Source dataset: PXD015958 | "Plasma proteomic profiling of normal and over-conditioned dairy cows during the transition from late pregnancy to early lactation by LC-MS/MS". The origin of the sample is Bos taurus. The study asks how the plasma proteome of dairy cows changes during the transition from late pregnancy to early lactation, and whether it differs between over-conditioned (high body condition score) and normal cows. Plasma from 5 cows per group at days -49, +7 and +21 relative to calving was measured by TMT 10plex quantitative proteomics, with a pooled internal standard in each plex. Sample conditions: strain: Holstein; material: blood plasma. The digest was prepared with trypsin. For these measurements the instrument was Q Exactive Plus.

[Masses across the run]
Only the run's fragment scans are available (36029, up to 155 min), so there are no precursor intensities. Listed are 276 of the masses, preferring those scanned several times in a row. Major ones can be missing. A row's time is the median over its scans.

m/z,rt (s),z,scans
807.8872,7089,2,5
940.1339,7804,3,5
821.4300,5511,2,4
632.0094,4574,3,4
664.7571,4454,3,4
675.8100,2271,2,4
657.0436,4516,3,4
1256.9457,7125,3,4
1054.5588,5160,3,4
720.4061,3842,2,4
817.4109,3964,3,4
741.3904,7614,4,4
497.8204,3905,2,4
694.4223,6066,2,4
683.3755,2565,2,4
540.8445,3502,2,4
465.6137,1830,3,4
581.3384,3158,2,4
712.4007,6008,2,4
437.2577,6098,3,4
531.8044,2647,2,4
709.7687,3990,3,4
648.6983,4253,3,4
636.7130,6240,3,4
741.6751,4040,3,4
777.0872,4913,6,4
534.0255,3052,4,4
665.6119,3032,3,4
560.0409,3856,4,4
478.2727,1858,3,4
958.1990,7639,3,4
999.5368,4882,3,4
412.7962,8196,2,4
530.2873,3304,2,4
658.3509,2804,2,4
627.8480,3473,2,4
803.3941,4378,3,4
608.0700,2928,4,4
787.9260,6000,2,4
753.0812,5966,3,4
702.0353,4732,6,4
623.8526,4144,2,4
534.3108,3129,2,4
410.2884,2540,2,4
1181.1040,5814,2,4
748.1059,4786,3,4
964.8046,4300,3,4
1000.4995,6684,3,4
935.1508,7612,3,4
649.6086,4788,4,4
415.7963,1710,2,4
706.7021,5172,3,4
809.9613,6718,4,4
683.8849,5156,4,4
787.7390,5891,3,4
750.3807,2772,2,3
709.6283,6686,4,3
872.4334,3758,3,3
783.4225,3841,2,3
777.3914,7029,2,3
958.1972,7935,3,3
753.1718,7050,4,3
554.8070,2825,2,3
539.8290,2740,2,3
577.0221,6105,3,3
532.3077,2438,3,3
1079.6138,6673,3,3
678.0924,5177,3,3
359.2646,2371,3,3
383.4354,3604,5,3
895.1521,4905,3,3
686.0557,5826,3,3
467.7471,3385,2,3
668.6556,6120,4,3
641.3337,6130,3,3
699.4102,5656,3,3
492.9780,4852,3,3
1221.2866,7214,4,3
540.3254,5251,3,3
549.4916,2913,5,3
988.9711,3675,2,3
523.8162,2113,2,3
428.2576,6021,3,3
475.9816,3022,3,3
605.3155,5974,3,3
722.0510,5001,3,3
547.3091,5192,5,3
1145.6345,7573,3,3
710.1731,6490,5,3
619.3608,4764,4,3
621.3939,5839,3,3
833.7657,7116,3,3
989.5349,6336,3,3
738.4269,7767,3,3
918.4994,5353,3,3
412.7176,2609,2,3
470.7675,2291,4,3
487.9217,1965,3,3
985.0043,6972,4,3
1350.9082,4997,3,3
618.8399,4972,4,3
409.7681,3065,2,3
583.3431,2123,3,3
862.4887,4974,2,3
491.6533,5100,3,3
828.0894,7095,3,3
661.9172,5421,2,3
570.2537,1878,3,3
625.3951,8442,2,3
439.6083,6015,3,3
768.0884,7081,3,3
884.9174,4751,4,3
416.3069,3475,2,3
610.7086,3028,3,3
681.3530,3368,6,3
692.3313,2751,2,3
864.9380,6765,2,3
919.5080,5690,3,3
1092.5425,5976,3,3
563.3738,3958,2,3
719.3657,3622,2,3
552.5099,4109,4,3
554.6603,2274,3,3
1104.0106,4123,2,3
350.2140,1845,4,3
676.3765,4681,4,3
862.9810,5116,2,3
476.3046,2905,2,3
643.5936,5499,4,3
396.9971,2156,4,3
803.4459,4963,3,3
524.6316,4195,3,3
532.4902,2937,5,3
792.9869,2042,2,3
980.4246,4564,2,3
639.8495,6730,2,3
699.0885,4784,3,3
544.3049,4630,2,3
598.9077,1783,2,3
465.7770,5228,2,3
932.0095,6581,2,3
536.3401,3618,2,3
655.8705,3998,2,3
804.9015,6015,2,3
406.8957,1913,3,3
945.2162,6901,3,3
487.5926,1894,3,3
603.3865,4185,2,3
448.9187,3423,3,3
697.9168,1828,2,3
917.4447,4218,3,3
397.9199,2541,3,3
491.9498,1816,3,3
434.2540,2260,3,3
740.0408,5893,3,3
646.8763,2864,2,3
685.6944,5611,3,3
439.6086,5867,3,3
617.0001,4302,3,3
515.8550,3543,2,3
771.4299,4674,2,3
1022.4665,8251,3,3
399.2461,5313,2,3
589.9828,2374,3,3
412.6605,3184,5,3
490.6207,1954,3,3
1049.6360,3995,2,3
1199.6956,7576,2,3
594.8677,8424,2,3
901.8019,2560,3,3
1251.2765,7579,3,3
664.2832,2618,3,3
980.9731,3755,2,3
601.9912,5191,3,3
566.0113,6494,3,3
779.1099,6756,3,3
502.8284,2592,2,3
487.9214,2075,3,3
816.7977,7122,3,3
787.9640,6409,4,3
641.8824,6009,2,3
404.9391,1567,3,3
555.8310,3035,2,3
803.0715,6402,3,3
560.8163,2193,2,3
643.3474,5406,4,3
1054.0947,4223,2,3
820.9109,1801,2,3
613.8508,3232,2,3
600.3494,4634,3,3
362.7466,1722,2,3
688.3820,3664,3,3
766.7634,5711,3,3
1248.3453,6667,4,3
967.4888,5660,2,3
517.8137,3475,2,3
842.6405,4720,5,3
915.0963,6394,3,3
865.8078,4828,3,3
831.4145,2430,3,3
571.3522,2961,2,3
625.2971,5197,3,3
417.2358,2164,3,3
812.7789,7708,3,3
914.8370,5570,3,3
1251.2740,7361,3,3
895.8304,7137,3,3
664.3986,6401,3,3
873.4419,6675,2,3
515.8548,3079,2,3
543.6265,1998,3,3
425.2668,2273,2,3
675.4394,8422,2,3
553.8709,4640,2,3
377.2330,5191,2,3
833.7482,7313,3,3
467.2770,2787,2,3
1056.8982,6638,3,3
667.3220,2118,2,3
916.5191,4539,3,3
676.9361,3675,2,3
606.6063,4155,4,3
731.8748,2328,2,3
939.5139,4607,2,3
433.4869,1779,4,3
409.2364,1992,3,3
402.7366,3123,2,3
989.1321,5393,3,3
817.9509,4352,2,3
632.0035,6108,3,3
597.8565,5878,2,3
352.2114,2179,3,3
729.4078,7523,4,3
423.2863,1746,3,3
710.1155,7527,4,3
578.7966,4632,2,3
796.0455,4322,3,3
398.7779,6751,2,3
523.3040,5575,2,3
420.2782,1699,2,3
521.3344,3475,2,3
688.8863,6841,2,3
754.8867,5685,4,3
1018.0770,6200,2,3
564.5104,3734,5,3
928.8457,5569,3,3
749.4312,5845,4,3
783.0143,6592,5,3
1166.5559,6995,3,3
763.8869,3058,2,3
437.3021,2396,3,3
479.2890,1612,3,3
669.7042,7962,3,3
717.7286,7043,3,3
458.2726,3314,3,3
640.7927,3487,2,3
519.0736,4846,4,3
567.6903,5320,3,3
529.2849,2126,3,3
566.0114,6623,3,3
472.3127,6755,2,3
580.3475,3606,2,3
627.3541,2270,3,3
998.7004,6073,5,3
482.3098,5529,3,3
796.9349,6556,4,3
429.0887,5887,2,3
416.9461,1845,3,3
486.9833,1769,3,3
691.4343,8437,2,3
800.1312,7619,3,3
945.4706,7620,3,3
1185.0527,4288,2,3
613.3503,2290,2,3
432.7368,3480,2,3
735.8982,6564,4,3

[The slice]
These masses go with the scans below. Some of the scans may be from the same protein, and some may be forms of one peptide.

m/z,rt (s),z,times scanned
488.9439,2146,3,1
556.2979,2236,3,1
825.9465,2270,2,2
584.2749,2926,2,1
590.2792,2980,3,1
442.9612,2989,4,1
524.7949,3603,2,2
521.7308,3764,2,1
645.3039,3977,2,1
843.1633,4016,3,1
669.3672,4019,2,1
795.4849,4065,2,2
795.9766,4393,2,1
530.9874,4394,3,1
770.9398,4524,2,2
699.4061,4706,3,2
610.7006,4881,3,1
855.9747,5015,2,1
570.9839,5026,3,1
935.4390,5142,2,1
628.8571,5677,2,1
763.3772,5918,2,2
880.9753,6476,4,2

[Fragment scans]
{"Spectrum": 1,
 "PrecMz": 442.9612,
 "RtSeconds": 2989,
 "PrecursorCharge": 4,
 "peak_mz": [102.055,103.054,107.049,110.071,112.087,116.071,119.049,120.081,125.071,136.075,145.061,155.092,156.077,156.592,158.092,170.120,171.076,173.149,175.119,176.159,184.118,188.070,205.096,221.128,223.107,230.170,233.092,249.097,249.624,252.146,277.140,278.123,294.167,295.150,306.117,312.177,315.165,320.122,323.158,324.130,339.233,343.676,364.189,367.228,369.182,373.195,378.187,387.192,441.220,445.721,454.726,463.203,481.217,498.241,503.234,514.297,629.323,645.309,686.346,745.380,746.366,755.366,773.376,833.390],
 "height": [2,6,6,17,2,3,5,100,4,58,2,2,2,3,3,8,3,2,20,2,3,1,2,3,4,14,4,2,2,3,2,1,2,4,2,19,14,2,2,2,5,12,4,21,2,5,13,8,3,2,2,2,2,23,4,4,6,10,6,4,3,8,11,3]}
Ion assignments: 175.119 [y(1) +R] | 312.177 [y(2) +H] | 156.592 [y(2)^2] | 441.220 [y(3) +E] | 498.241 [y(4) +G] | 249.624 [y(4)^2] | 645.309 [y(5) +F] | 323.158 [y(5)^2] | 833.390 [y(7) +ST] | 367.228 [b(1) +(+229.16)-H] | 184.118 [b(1)^2] | 514.297 [b(2) +F] | 629.323 [b(3) +D] | 315.165 [b(3)^2] | 686.346 [b(4) +G] | 343.676 [b(4)^2] | 773.376 [b(5) +S] | 387.192 [b(5)^2] | 158.092 [y(1)-NH3] | 294.167 [y(2)-H2O] | 295.150 [y(2)-NH3] | 481.217 [y(4)-NH3] | 755.366 [b(5)-H2O] | 378.187 [b(5)-H2O^2] | 503.234 [b(7)-H2O^2] | 339.233 [a(1)] | 745.380 [a(5)] | 145.061 [GS internal] | 205.096 [FG internal] | 306.117 [GEH-H2O internal] | 320.122 [FDG internal] | 324.130 [GEH internal] | 102.055 [imm. E] | 110.071 [imm. H] | 112.087 [imm. R-NH3] | 120.081 [imm. F] | 136.075 [imm. Y] | 230.170 [intact tag]
Match: (+229.16)-HFDGSYSTFGEHR 99%

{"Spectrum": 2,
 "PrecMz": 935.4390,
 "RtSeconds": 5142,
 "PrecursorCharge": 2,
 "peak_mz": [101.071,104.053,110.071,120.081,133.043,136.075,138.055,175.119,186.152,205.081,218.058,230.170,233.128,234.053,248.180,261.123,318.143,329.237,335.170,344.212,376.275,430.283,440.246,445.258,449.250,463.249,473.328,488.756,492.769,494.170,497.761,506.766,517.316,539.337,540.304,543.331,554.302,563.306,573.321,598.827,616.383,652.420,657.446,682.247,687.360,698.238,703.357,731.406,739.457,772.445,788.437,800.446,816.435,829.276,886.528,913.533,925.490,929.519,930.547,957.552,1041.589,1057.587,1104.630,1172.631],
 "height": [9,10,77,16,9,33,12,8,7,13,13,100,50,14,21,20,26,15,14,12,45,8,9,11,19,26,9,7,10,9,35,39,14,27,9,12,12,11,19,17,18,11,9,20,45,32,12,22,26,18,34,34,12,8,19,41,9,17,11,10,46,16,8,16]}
Ion assignments: 205.081 [y(2) +GE] | 698.238 [y(6)] | 829.276 [y(7) +M] | 344.212 [b(1) +(+229.16)-N] | 445.258 [b(2) +T] | 573.321 [b(3) +Q] | 687.360 [b(4) +N] | 800.446 [b(5) +L] | 913.533 [b(6) +L] | 1041.589 [b(7) +Q] | 1172.631 [b(8) +M] | 772.445 [a(5)] | 494.170 [P(+15.99)YGC(+57.02) internal] | 101.071 [imm. Q] | 104.053 [imm. M] | 133.043 [imm. C(cam)] | 136.075 [imm. Y] | 230.170 [intact tag]
Match: (+229.16)-NTQNLLQMP(+15.99)YGC(+57.02)GE 85%; (+229.16)-NTQNLLQM(+15.99)PYGC(+57.02)GE 10%
These differ only in where the modification sits.

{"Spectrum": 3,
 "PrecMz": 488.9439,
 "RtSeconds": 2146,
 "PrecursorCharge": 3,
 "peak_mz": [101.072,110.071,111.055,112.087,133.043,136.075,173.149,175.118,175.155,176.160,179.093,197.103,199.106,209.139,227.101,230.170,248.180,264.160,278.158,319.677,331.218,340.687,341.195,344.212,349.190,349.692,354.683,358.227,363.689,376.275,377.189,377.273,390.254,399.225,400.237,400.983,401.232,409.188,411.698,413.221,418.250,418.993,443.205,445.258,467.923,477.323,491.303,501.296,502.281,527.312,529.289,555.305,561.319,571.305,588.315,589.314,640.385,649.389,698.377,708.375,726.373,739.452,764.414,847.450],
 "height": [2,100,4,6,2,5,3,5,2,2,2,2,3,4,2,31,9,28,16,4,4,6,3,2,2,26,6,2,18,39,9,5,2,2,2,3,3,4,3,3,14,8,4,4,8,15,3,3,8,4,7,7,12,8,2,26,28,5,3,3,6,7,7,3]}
Ion assignments: 376.275 [y(1) +K(+229.16)] | 477.323 [y(2) +T] | 640.385 [y(3) +Y] | 739.452 [y(4) +V] | 445.258 [b(2) +(+229.16)-SQ] | 502.281 [b(3) +G] | 589.314 [b(4) +S] | 726.373 [b(5) +H] | 363.689 [b(5)^2] | 413.221 [b(6)^2 +V] | 571.305 [b(4)-H2O] | 354.683 [b(5)-H2O^2] | 561.319 [a(4)] | 698.377 [a(5)] | 101.072 [imm. Q] | 110.071 [imm. H] | 136.075 [imm. Y] | 230.170 [intact tag]
Match: (+229.16)-SQGSHVYTK(+229.16) 99%

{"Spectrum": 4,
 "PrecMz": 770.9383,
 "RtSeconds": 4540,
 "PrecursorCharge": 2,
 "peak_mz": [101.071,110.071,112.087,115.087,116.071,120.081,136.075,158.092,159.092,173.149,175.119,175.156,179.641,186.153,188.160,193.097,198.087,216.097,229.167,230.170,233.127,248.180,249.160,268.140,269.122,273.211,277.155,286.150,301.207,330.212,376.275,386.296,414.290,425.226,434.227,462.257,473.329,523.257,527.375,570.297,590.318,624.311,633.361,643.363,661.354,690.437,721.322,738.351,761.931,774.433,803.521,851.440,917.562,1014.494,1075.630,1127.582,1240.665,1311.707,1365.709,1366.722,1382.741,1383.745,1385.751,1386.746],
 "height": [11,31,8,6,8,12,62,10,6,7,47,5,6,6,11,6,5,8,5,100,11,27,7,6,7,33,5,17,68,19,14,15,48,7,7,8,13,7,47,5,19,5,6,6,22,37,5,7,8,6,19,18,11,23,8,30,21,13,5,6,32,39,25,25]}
Ion assignments: 175.119 [y(1) +R] | 523.257 [y(4) +GYQ] | 624.311 [y(5) +T] | 738.351 [y(6) +N] | 851.440 [y(7) +L] | 1014.494 [y(8) +Y] | 1127.582 [y(9) +L] | 1240.665 [y(10) +I] | 301.207 [b(1) +(+229.16)-A] | 414.290 [b(2) +I] | 527.375 [b(3) +L] | 690.437 [b(4) +Y] | 803.521 [b(5) +L] | 917.562 [b(6) +N] | 1075.630 [b(8) +TG] | 158.092 [y(1)-NH3] | 286.150 [y(2)-NH3] | 721.322 [y(6)-NH3] | 273.211 [a(1)] | 386.296 [a(2)] | 761.931 [p-H2O^2] | 198.087 [NT-H2O internal] | 216.097 [NT internal] | 249.160 [LY-CO internal] | 277.155 [LY internal] | 101.071 [imm. Q] | 112.087 [imm. R-NH3] | 136.075 [imm. Y] | 230.170 [intact tag]
Match: (+229.16)-AILYLNTGYQR 99%

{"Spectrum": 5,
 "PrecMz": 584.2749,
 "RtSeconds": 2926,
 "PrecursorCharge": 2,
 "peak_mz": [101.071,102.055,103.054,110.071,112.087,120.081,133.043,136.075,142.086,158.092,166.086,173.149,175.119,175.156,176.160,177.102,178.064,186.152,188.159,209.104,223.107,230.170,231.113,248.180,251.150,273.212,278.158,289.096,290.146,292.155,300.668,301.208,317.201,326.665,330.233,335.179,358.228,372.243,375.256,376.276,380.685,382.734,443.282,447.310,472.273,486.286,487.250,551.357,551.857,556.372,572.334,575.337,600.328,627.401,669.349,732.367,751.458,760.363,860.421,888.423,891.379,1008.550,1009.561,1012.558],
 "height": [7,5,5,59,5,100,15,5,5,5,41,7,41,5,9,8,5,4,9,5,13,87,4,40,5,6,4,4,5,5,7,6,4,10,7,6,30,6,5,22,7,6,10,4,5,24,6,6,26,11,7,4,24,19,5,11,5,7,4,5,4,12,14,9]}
Ion assignments: 166.086 [y(1) +F] | 223.107 [y(2) +G] | 358.228 [b(1) +(+229.16)-Q] | 486.286 [b(2) +Q] | 600.328 [b(3) +N] | 760.363 [b(4) +C(+57.02)] | 888.423 [b(5) +Q] | 330.233 [a(1)] | 572.334 [a(3)] | 732.367 [a(4)] | 860.421 [a(5)] | 101.071 [imm. Q] | 120.081 [imm. F] | 133.043 [imm. C(cam)] | 230.170 [intact tag]
Match: (+229.16)-QQNC(+57.02)QGGF 99%

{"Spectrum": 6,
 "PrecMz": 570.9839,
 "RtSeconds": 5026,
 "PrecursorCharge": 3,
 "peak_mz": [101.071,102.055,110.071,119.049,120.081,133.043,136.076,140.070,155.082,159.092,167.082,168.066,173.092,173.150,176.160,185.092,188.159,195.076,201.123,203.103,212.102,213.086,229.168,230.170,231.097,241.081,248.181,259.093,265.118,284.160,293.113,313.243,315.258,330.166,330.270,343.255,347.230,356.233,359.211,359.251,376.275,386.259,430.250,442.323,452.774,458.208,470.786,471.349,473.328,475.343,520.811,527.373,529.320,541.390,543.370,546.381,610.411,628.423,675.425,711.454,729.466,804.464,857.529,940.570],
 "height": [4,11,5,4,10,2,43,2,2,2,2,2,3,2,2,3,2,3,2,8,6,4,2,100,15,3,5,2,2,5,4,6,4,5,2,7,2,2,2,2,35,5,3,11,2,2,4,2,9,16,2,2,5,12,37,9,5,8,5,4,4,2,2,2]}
Ion assignments: 376.275 [y(1) +K(+229.16)] | 475.343 [y(2) +V] | 546.381 [y(3) +A] | 675.425 [y(4) +E] | 804.464 [y(5) +E] | 231.097 [b(2) +TE] | 330.166 [b(3) +V] | 359.251 [y(1)-NH3] | 213.086 [b(2)-H2O] | 203.103 [a(2)] | 102.055 [imm. E] | 136.076 [imm. Y] | 230.170 [intact tag]
Match: TEVLTSLYEEAVK(+229.16) 99%

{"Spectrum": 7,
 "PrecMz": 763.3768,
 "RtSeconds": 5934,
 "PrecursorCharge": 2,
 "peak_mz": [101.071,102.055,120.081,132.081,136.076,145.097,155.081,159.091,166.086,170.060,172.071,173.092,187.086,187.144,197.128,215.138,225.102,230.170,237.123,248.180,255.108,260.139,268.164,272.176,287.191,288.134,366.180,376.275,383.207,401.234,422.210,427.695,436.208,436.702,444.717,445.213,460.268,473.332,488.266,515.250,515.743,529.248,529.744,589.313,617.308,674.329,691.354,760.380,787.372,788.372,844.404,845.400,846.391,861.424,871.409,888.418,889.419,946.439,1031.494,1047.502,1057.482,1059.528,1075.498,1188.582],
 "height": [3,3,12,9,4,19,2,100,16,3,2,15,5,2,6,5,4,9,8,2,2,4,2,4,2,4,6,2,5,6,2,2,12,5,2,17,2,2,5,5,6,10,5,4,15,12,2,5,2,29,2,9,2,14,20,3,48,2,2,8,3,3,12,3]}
Ion assignments: 166.086 [y(1) +F] | 237.123 [y(2) +A] | 287.191 [b(1) +(+229.16)-G] | 401.234 [b(2) +N] | 488.266 [b(3) +S] | 617.308 [b(4) +E] | 674.329 [b(5) +G] | 788.372 [b(6) +N] | 889.419 [b(7) +T] | 1075.498 [b(8) +W] | 1188.582 [b(9) +L] | 871.409 [b(7)-H2O] | 1057.482 [b(8)-H2O] | 460.268 [a(3)] | 589.313 [a(4)] | 760.380 [a(6)] | 861.424 [a(7)] | 1047.502 [a(8)] | 145.097 [TA-CO internal] | 155.081 [TA-H2O internal] | 172.071 [GN internal] | 173.092 [TA internal] | 187.144 [LT-CO internal] | 197.128 [LT-H2O internal] | 215.138 [LT internal] | 260.139 [TW-CO internal] | 288.134 [TW internal] | 102.055 [imm. E] | 120.081 [imm. F] | 159.091 [imm. W] | 230.170 [intact tag]
Match: (+229.16)-GNSEGNTWLTAF 99%

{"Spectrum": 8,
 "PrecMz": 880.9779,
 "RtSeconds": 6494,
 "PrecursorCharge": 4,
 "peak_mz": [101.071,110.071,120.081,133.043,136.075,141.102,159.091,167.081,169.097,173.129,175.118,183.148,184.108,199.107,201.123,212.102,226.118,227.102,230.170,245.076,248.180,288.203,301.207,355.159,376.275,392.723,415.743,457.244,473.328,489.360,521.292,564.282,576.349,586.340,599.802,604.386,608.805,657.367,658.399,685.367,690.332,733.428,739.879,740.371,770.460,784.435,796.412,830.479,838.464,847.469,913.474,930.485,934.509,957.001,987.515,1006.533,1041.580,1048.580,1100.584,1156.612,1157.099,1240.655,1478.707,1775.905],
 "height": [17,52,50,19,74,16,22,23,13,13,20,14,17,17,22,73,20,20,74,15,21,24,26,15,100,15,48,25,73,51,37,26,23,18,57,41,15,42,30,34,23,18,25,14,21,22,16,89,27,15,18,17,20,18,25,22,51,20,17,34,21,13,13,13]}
Ion assignments: 376.275 [y(1) +K(+229.16)] | 489.360 [y(2) +L] | 604.386 [y(3) +D] | 733.428 [y(4) +E] | 830.479 [y(5) +P] | 415.743 [y(5)^2] | 1041.580 [y(7) +PN] | 521.292 [y(7)^2] | 301.207 [b(1) +(+229.16)-A] | 685.367 [b(5)] | 784.435 [b(6) +V] | 913.474 [b(7) +E] | 957.001 [b(16)^2] | 1006.533 [b(17)^2 +V] | 1156.612 [b(20)^2 +TAQ] | 1240.655 [b(22)^2 +PA] | 101.071 [imm. Q] | 110.071 [imm. H] | 136.075 [imm. Y] | 230.170 [intact tag]
Match: (+229.16)-APSAEVEMTAYVILAHVTAQPAPNPEDLK(+229.16) 90%

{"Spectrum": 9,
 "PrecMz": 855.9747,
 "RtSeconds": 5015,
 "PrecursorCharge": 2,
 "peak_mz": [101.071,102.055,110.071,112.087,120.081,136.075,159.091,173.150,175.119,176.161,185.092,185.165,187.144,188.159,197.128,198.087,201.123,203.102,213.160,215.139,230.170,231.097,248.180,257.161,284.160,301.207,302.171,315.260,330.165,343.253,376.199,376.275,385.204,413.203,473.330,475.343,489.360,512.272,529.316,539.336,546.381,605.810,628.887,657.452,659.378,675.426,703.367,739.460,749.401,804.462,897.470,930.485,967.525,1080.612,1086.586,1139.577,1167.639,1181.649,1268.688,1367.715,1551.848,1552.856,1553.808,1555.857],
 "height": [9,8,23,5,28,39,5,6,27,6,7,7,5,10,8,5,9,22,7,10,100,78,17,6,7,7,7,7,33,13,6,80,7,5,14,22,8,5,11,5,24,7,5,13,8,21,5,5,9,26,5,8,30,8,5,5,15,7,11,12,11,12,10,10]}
The same neutral mass as scan 6, at another charge and at about the same time. The peaks in common include that scan's b(2), b(3), y(1), y(2), y(3), y(4) and y(5).
Ion assignments: 376.275 [y(1) +K(+229.16)] | 475.343 [y(2) +V] | 546.381 [y(3) +A] | 675.426 [y(4) +E] | 804.462 [y(5) +E] | 967.525 [y(6) +Y] | 1080.612 [y(7) +L] | 1167.639 [y(8) +S] | 1268.688 [y(9) +T] | 231.097 [b(2) +TE] | 330.165 [b(3) +V] | 203.102 [a(2)] | 302.171 [a(3)] | 185.165 [VL-CO internal] | 187.144 [LT-CO internal] | 197.128 [LT-H2O internal] | 201.123 [SL internal] | 213.160 [VL internal] | 215.139 [LT internal] | 102.055 [imm. E] | 136.075 [imm. Y] | 230.170 [intact tag]
Match: TEVLTSLYEEAVK(+229.16) 99%

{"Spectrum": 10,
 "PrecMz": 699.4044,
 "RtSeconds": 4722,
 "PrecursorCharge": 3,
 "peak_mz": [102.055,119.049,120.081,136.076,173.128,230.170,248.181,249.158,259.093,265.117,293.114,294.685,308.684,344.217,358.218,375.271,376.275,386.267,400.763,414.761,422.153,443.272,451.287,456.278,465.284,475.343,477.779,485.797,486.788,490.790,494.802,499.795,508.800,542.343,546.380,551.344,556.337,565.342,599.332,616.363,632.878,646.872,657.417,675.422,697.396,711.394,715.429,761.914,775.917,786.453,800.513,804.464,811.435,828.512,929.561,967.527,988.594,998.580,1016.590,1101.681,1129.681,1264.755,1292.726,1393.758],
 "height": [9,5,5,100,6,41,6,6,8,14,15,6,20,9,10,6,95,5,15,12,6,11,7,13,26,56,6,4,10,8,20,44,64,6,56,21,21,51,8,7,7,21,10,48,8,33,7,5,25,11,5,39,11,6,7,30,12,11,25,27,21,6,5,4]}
Compared with scan 9, this peptide measures about 385.26 Da heavier. Recurring here: that scan's y(1), y(2), y(3), y(4), y(5) and y(6). Moved by the same mass: that scan's b(2) to 616.363 (b(3) here), b(3) to 715.429 (b(4) here).
Ion assignments: 376.275 [y(1) +K(+229.16)] | 475.343 [y(2) +V] | 546.380 [y(3) +A] | 675.422 [y(4) +E] | 804.464 [y(5) +E] | 967.527 [y(6) +Y] | 386.267 [b(1) +(+229.16)-R] | 616.363 [b(3) +TE] | 308.684 [b(3)^2] | 715.429 [b(4) +V] | 358.218 [b(4)^2] | 828.512 [b(5) +L] | 414.761 [b(5)^2] | 929.561 [b(6) +T] | 465.284 [b(6)^2] | 1016.590 [b(7) +S] | 508.800 [b(7)^2] | 1129.681 [b(8) +L] | 565.342 [b(8)^2] | 646.872 [b(9)^2 +Y] | 711.394 [b(10)^2 +E] | 775.917 [b(11)^2 +E] | 811.435 [b(12)^2 +A] | 657.417 [y(4)-H2O] | 786.453 [y(5)-H2O] | 599.332 [b(3)-NH3] | 456.278 [b(6)-H2O^2] | 998.580 [b(7)-H2O] | 499.795 [b(7)-H2O^2] | 556.337 [b(8)-H2O^2] | 800.513 [a(5)] | 988.594 [a(7)] | 1101.681 [a(8)] | 259.093 [EE internal] | 265.117 [YE-CO internal] | 293.114 [YE internal] | 422.153 [YEE internal] | 102.055 [imm. E] | 136.076 [imm. Y] | 230.170 [intact tag]
Match: (+229.16)-RTEVLTSLYEEAVK(+229.16) 99%

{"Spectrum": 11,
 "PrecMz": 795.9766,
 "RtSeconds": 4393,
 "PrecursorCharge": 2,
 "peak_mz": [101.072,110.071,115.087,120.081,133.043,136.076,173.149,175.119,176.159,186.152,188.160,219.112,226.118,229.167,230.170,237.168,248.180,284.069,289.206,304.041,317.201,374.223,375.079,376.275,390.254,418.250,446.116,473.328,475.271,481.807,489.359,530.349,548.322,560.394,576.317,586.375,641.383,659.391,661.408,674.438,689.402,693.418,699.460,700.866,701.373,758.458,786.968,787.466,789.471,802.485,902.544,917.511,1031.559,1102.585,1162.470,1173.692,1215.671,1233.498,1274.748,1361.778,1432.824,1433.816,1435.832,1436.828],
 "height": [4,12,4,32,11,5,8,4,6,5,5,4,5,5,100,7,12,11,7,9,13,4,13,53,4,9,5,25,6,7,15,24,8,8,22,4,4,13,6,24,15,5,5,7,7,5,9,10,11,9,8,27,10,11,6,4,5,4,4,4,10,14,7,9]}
Ion assignments: 376.275 [y(1) +K(+229.16)] | 489.359 [y(2) +I] | 560.394 [y(3) +A] | 674.438 [y(4) +N] | 789.471 [y(5) +N(+0.98)] | 902.544 [y(6) +L] | 1173.692 [y(9) +GTL] | 1274.748 [y(10) +T] | 317.201 [b(1) +(+229.16)-S] | 418.250 [b(2) +T] | 475.271 [b(3) +G] | 576.317 [b(4) +T] | 689.402 [b(5) +L] | 802.485 [b(6) +L] | 917.511 [b(7) +N(+0.98)] | 1031.559 [b(8) +N] | 1102.585 [b(9) +A] | 1215.671 [b(10) +I] | 289.206 [a(1)] | 390.254 [a(2)] | 548.322 [a(4)] | 661.408 [a(5)] | 786.968 [p-H2O^2] | 787.466 [p-NH3^2] | 230.170 [intact tag]
Match: (+229.16)-STGTLLN(+0.98)NAIK(+229.16) 99%

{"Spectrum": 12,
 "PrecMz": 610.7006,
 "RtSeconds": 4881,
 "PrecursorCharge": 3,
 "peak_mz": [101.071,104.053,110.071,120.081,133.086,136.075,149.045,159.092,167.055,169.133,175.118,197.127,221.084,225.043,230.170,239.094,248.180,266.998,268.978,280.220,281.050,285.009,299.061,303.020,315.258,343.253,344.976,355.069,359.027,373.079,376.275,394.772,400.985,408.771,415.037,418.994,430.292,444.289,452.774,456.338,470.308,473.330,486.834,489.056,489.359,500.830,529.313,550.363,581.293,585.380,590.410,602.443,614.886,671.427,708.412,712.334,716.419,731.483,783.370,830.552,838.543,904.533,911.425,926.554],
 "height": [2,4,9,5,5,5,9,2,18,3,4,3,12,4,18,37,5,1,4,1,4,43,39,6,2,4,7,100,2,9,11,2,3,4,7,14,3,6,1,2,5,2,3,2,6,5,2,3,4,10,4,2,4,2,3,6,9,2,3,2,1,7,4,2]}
Ion assignments: 175.118 [y(1) +R] | 470.308 [y(4) +PVV] | 708.412 [y(6) +TH] | 904.533 [y(8) +PV] | 452.774 [y(8)^2] | 343.253 [b(1) +(+229.16)-L] | 456.338 [b(2) +L] | 585.380 [b(3) +E] | 716.419 [b(4) +M] | 926.554 [b(6) +PL] | 315.258 [a(1)] | 104.053 [imm. M] | 110.071 [imm. H] | 230.170 [intact tag]
Match: (+229.16)-LLEMPLPVTHPVVR 75%

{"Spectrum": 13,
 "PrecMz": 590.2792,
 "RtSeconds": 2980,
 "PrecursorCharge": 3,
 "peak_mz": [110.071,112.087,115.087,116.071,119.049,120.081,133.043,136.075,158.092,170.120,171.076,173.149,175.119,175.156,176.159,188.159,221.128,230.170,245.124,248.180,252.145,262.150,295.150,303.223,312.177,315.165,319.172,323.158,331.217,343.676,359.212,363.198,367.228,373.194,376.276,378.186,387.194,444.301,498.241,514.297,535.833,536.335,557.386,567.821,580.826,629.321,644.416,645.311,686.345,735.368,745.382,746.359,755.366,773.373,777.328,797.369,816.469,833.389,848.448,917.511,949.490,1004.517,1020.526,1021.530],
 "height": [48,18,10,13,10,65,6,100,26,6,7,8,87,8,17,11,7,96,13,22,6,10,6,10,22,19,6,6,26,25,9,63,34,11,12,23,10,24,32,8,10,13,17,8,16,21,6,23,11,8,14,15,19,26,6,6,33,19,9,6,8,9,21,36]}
Same neutral mass as scan 1, at another charge and at about the same time. Recurring here: that scan's b(5), b(5)^2, y(1), y(2), y(4), y(5), y(5)^2 and y(7).
Ion assignments: 175.119 [y(1) +R] | 312.177 [y(2) +H] | 498.241 [y(4) +GE] | 645.311 [y(5) +F] | 323.158 [y(5)^2] | 746.359 [y(6) +T] | 833.389 [y(7) +S] | 367.228 [b(1) +(+229.16)-H] | 514.297 [b(2) +F] | 629.321 [b(3) +D] | 315.165 [b(3)^2] | 686.345 [b(4) +G] | 343.676 [b(4)^2] | 773.373 [b(5) +S] | 387.194 [b(5)^2] | 158.092 [y(1)-NH3] | 295.150 [y(2)-NH3] | 755.366 [b(5)-H2O] | 378.186 [b(5)-H2O^2] | 745.382 [a(5)] | 110.071 [imm. H] | 112.087 [imm. R-NH3] | 120.081 [imm. F] | 136.075 [imm. Y] | 230.170 [intact tag]
Match: (+229.16)-HFDGSYSTFGEHR 99%

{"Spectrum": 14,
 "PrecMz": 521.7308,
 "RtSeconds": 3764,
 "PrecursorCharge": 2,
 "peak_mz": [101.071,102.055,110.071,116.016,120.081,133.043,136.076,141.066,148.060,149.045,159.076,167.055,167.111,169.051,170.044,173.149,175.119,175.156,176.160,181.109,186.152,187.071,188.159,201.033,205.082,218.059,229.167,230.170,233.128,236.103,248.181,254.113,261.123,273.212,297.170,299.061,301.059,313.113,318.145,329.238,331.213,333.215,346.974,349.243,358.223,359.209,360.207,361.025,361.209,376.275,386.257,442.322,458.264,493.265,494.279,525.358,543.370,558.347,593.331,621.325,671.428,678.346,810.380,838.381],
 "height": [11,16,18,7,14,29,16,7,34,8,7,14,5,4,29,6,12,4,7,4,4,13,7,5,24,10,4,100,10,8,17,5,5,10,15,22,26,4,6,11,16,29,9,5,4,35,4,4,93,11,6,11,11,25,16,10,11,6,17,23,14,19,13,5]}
Ion assignments: 148.060 [y(1) +E] | 205.082 [y(2) +G] | 361.209 [b(1) +(+229.16)-M] | 458.264 [b(2) +P] | 621.325 [b(3) +Y] | 678.346 [b(4) +G] | 838.381 [b(5) +C(+57.02)] | 187.071 [y(2)-H2O] | 333.215 [a(1)] | 593.331 [a(3)] | 810.380 [a(5)] | 318.145 [PYG internal] | 102.055 [imm. E] | 133.043 [imm. C(cam)] | 136.076 [imm. Y] | 230.170 [intact tag]
Match: (+229.16)-MPYGC(+57.02)GE 98%

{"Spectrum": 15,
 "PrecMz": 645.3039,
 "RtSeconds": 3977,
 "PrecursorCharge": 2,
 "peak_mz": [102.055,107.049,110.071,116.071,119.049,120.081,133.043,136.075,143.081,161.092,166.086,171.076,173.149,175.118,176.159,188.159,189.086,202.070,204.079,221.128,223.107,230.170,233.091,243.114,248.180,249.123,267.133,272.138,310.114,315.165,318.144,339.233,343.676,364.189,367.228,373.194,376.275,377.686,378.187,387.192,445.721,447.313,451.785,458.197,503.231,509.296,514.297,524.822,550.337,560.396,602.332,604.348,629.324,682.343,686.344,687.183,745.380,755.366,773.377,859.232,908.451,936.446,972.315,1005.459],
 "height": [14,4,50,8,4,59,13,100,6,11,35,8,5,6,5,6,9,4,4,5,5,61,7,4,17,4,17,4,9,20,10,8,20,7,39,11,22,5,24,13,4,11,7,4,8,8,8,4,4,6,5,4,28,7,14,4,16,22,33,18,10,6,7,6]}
Compared with scan 1, the neutral mass is about 479.22 Da lighter. Shared peaks include that scan's b(1), b(2), b(3), b(4), b(4)^2, b(5) and b(5)^2. Moved by the same mass: that scan's y(5) to 166.086 (y(1) here).
Ion assignments: 166.086 [y(1) +F] | 267.133 [y(2) +T] | 367.228 [b(1) +(+229.16)-H] | 514.297 [b(2) +F] | 629.324 [b(3) +D] | 686.344 [b(4) +G] | 343.676 [b(4)^2] | 773.377 [b(5) +S] | 387.192 [b(5)^2] | 936.446 [b(6) +Y] | 249.123 [y(2)-H2O] | 755.366 [b(5)-H2O] | 378.187 [b(5)-H2O^2] | 1005.459 [b(7)-H2O] | 503.231 [b(7)-H2O^2] | 339.233 [a(1)] | 745.380 [a(5)] | 161.092 [ST-CO internal] | 171.076 [ST-H2O internal] | 189.086 [ST internal] | 110.071 [imm. H] | 120.081 [imm. F] | 136.075 [imm. Y] | 230.170 [intact tag]
Match: (+229.16)-HFDGSYSTF 99%

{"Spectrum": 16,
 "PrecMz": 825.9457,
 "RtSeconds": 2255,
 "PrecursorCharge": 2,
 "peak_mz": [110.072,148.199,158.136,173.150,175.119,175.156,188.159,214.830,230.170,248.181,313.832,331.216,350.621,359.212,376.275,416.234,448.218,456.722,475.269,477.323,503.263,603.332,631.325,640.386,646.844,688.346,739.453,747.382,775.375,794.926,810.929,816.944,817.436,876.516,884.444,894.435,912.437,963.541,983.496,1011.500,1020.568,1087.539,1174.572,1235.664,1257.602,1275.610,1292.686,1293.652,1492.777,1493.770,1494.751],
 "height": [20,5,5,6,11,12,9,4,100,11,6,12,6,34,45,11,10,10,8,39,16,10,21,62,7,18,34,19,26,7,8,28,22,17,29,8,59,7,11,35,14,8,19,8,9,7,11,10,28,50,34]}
Relative to scan 3, the neutral mass is about 186.07 Da heavier. Recurring here: scan 3's y(1), y(2), y(3) and y(4). Moved by the same mass, divided by the ion's charge: scan 3's b(2) to 631.325 (b(4) here), b(3) to 688.346 (b(5) here), b(4) to 775.375 (b(6) here), b(5) to 912.437 (b(7) here), b(5)^2 to 456.722 (b(7)^2 here).
Ion assignments: 376.275 [y(1) +K(+229.16)] | 477.323 [y(2) +T] | 640.386 [y(3) +Y] | 739.453 [y(4) +V] | 876.516 [y(5) +H] | 963.541 [y(6) +S] | 1020.568 [y(7) +G] | 1235.664 [y(9) +SQ] | 1292.686 [y(10) +G] | 646.844 [y(10)^2] | 359.212 [b(1) +(+229.16)-E] | 416.234 [b(2) +G] | 503.263 [b(3) +S] | 631.325 [b(4) +Q] | 688.346 [b(5) +G] | 775.375 [b(6) +S] | 912.437 [b(7) +H] | 456.722 [b(7)^2] | 1011.500 [b(8) +V] | 1174.572 [b(9) +Y] | 1275.610 [b(10) +T] | 894.435 [b(7)-H2O] | 1257.602 [b(10)-H2O] | 331.216 [a(1)] | 475.269 [a(3)] | 603.332 [a(4)] | 747.382 [a(6)] | 884.444 [a(7)] | 816.944 [p-H2O^2] | 817.436 [p-NH3^2] | 110.072 [imm. H] | 230.170 [intact tag]
Match: (+229.16)-EGSQGSHVYTK(+229.16) 99%

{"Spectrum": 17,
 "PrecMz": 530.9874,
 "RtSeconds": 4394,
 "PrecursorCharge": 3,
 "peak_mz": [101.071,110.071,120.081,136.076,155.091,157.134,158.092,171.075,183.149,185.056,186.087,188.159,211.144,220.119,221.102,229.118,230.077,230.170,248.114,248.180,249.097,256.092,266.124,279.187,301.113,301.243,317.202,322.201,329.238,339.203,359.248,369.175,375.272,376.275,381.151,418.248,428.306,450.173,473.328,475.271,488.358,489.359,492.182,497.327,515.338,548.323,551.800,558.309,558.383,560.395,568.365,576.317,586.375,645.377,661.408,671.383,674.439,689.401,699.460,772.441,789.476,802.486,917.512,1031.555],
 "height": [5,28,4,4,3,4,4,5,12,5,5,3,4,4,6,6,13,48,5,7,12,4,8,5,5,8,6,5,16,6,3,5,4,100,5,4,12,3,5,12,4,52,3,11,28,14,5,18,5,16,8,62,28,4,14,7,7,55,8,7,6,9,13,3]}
The same neutral mass as scan 11, at another charge and at about the same time. The peaks in common include scan 11's b(5), b(6), b(7), b(8), y(1), y(2), y(3) and y(4).
Ion assignments: 376.275 [y(1) +K(+229.16)] | 489.359 [y(2) +I] | 560.395 [y(3) +A] | 674.439 [y(4) +N] | 317.202 [b(1) +(+229.16)-S] | 418.248 [b(2) +T] | 475.271 [b(3) +G] | 576.317 [b(4) +T] | 689.401 [b(5) +L] | 802.486 [b(6) +L] | 917.512 [b(7) +N(+0.98)] | 1031.555 [b(8) +N] | 359.248 [y(1)-NH3] | 772.441 [y(5)-NH3] | 558.309 [b(4)-H2O] | 548.323 [a(4)] | 661.408 [a(5)] | 158.092 [NA-CO internal] | 186.087 [NA internal] | 229.118 [LN(+0.98) internal] | 230.077 [N(+0.98)N internal] | 301.113 [N(+0.98)NA internal] | 230.170 [intact tag]
Match: (+229.16)-STGTLLN(+0.98)NAIK(+229.16) 99%

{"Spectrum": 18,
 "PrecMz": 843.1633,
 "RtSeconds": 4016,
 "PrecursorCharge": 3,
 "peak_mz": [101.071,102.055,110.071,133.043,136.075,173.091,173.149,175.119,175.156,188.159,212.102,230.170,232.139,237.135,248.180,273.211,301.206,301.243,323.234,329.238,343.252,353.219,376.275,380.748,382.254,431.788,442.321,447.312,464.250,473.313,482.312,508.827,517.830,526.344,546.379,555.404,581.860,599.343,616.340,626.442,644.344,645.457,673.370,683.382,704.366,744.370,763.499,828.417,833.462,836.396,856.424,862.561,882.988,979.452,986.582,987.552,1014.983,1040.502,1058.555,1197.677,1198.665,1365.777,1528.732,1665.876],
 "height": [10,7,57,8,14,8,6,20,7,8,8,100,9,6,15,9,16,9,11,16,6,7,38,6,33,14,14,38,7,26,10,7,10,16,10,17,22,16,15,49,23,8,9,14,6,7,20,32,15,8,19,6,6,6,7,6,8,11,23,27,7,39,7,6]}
Ion assignments: 175.119 [y(1) +R] | 645.457 [y(3) +LK(+229.16)] | 323.234 [y(3)^2] | 380.748 [y(4)^2 +D] | 986.582 [y(6) +PE] | 1197.677 [y(8) +PN] | 599.343 [y(8)^2] | 1365.777 [y(10) +PA] | 683.382 [y(10)^2] | 833.462 [y(13)^2 +TAQ] | 882.988 [y(14)^2 +V] | 329.238 [b(1) +(+229.16)-V] | 442.321 [b(2) +I] | 555.404 [b(3) +L] | 626.442 [b(4) +A] | 763.499 [b(5) +H] | 382.254 [b(5)^2] | 862.561 [b(6) +V] | 431.788 [b(6)^2] | 482.312 [b(7)^2 +T] | 517.830 [b(8)^2 +A] | 581.860 [b(9)^2 +Q] | 473.313 [b(7)-H2O^2] | 508.827 [b(8)-H2O^2] | 301.243 [a(1)] | 173.091 [TA internal] | 212.102 [PN internal] | 237.135 [HV internal] | 101.071 [imm. Q] | 102.055 [imm. E] | 110.071 [imm. H] | 230.170 [intact tag]
Match: (+229.16)-VILAHVTAQPAPNPEDLK(+229.16)R 99%

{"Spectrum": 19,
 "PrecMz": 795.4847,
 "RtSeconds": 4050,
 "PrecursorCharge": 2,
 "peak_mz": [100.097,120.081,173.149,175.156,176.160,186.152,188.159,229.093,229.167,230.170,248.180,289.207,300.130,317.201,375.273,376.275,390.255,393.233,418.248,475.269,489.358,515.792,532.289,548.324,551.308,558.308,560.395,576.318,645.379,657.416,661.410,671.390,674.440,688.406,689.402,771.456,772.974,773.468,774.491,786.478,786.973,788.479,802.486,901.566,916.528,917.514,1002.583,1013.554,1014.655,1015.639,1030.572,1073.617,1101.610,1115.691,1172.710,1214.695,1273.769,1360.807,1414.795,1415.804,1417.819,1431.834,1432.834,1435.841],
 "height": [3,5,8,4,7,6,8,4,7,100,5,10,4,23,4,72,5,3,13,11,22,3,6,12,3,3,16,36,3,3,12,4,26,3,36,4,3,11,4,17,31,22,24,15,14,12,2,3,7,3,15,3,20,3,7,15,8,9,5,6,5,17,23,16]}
Compared with scan 11, the neutral mass is about 0.98 Da lighter. The peaks in common include scan 11's b(3), b(4), b(5), b(6), y(1), y(2), y(3) and y(4). Moved by the same mass: that scan's b(7) to 916.528, b(8) to 1030.572, b(9) to 1101.610, b(10) to 1214.695, y(5) to 788.479.
Ion assignments: 376.275 [y(1) +K(+229.16)] | 489.358 [y(2) +I] | 560.395 [y(3) +A] | 674.440 [y(4) +N] | 788.479 [y(5) +N] | 901.566 [y(6) +L] | 1014.655 [y(7) +L] | 1115.691 [y(8) +T] | 1172.710 [y(9) +G] | 1273.769 [y(10) +T] | 317.201 [b(1) +(+229.16)-S] | 418.248 [b(2) +T] | 475.269 [b(3) +G] | 576.318 [b(4) +T] | 689.402 [b(5) +L] | 802.486 [b(6) +L] | 916.528 [b(7) +N] | 1030.572 [b(8) +N] | 1101.610 [b(9) +A] | 1214.695 [b(10) +I] | 657.416 [y(4)-NH3] | 771.456 [y(5)-NH3] | 558.308 [b(4)-H2O] | 671.390 [b(5)-H2O] | 1013.554 [b(8)-NH3] | 289.207 [a(1)] | 390.255 [a(2)] | 548.324 [a(4)] | 661.410 [a(5)] | 774.491 [a(6)] | 1073.617 [a(9)] | 786.478 [p-H2O^2] | 786.973 [p-NH3^2] | 229.093 [NN internal] | 300.130 [NNA internal] | 230.170 [intact tag]
Match: (+229.16)-STGTLLNNAIK(+229.16) 99%

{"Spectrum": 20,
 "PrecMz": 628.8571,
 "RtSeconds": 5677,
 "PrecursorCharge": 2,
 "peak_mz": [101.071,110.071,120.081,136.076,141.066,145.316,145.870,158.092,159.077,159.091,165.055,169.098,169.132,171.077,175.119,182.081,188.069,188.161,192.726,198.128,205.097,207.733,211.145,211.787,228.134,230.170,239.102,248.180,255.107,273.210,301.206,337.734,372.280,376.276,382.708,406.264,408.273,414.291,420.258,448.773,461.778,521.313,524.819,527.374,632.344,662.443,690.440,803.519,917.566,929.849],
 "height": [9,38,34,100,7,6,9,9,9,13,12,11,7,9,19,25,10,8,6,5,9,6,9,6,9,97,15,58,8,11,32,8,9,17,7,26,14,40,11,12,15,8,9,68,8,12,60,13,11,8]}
Against scan 4, this peptide measures about 284.16 Da lighter. Shared peaks include scan 4's b(1), b(2), b(3), b(4), b(5) and b(6). Moved by the same mass: that scan's y(4) to 239.102 (y(2) here).
Ion assignments: 182.081 [y(1) +Y] | 239.102 [y(2) +G] | 301.206 [b(1) +(+229.16)-A] | 414.291 [b(2) +I] | 527.374 [b(3) +L] | 690.440 [b(4) +Y] | 803.519 [b(5) +L] | 917.566 [b(6) +N] | 273.210 [a(1)] | 662.443 [a(4)] | 136.076 [imm. Y] | 230.170 [intact tag]
Match: (+229.16)-AILYLNTGY 99%

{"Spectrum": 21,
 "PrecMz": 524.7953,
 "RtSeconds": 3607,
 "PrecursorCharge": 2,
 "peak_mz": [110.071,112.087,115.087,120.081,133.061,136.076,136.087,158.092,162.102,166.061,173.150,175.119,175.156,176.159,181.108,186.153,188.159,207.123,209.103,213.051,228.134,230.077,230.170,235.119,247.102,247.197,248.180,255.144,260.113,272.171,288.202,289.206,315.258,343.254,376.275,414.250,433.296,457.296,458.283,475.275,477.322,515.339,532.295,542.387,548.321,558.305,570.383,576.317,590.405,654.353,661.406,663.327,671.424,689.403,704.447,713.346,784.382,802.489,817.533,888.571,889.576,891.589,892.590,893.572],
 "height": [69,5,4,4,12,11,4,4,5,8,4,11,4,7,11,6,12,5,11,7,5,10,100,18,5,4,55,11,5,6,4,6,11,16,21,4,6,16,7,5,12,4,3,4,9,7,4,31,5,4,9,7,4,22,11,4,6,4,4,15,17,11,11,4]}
Against scan 19, the neutral mass is about 541.38 Da lighter. The peaks in common include that scan's b(3), b(4), b(5) and b(6). Moved by the same mass: that scan's y(4) to 133.061 (y(1) here), y(5) to 247.102 (y(2) here).
Ion assignments: 133.061 [y(1) +N] | 247.102 [y(2) +N] | 475.275 [b(3) +(+229.16)-STG] | 576.317 [b(4) +T] | 689.403 [b(5) +L] | 802.489 [b(6) +L] | 230.077 [y(2)-NH3] | 558.305 [b(4)-H2O] | 289.206 [a(1)] | 548.321 [a(4)] | 661.406 [a(5)] | 230.170 [intact tag]
Match: (+229.16)-STGTLLNN 65%

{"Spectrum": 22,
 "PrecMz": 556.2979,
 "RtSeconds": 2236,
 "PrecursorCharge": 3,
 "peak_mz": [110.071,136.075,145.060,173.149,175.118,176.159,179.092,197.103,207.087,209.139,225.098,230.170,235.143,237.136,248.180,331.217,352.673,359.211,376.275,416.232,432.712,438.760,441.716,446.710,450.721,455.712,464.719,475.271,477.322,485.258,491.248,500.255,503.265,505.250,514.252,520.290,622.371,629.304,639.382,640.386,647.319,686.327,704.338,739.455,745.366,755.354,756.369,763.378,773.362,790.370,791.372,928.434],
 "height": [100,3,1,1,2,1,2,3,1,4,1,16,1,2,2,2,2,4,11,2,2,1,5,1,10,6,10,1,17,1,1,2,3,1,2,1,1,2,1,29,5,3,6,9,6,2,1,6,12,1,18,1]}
Ion assignments: -
Match: none found

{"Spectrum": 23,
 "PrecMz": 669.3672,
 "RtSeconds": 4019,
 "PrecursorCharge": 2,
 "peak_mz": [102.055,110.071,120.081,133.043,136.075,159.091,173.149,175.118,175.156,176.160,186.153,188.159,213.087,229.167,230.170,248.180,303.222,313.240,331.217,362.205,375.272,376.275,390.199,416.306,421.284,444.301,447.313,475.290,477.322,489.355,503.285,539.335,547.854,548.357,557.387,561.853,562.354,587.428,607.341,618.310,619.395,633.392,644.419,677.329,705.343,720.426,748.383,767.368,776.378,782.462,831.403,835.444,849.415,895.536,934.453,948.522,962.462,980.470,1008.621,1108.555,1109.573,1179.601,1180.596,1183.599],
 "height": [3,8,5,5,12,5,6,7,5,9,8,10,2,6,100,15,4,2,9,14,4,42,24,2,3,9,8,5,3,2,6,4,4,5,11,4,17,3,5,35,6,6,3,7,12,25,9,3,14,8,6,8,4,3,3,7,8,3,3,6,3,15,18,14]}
Ion assignments: 376.275 [y(1) +K(+229.16)] | 562.354 [y(2) +W] | 633.392 [y(3) +A] | 720.426 [y(4) +S] | 835.444 [y(5) +D] | 948.522 [y(6) +L] | 390.199 [b(1) +(+229.16)-C(+57.02)] | 503.285 [b(2) +L] | 618.310 [b(3) +D] | 705.343 [b(4) +S] | 776.378 [b(5) +A] | 962.462 [b(6) +W] | 362.205 [a(1)] | 475.290 [a(2)] | 748.383 [a(5)] | 133.043 [imm. C(cam)] | 159.091 [imm. W] | 230.170 [intact tag]
Match: (+229.16)-C(+57.02)LDSAWK(+229.16) 99%

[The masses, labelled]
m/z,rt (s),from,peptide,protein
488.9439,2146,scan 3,(+229.16)-SQGSHVYTK(+229.16),A2M
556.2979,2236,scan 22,not assigned,-
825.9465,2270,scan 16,(+229.16)-EGSQGSHVYTK(+229.16),A2M
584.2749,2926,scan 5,(+229.16)-QQNC(+57.02)QGGF,A2M
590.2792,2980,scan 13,(+229.16)-HFDGSYSTFGEHR,A2M
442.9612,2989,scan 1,(+229.16)-HFDGSYSTFGEHR,A2M
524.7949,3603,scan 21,(+229.16)-STGTLLNN (uncertain),"A2M, if the peptide is right"
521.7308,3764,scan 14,(+229.16)-MPYGC(+57.02)GE,A2M
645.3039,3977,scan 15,(+229.16)-HFDGSYSTF,A2M
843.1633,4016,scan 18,(+229.16)-VILAHVTAQPAPNPEDLK(+229.16)R,A2M
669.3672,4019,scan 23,(+229.16)-C(+57.02)LDSAWK(+229.16),A2M
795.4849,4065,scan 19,(+229.16)-STGTLLNNAIK(+229.16),A2M
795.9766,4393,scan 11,(+229.16)-STGTLLN(+0.98)NAIK(+229.16),A2M
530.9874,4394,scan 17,(+229.16)-STGTLLN(+0.98)NAIK(+229.16),A2M
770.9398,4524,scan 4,(+229.16)-AILYLNTGYQR,A2M
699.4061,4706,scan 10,(+229.16)-RTEVLTSLYEEAVK(+229.16),A2M
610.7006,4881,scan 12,(+229.16)-LLEMPLPVTHPVVR (uncertain),"A2M, if the peptide is right"
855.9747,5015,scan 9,TEVLTSLYEEAVK(+229.16),A2M
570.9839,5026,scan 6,TEVLTSLYEEAVK(+229.16),A2M
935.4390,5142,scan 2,(+229.16)-NTQNLLQMP(+15.99)YGC(+57.02)GE (site uncertain),A2M
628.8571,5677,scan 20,(+229.16)-AILYLNTGY,A2M
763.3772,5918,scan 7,(+229.16)-GNSEGNTWLTAF,A2M
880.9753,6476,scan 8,(+229.16)-APSAEVEMTAYVILAHVTAQPAPNPEDLK(+229.16),A2M

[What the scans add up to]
- Scans 1, 2, 3, 4, 5, 6, 7, 8, 9, 10, 11, 13, 14, 15, 16, 17, 18, 19, 20 and 23: 16 peptides of Alpha-2-macroglobulin (A2M, Q7SIH1). These scans cover residues 998-1011, 1041-1051, 1057-1081, 1119-1129, 1164-1170, 1174-1184, 1200-1213, 1238-1267 and 1278-1285 of its 1510 residues. Scans 12 and 21 may belong here too.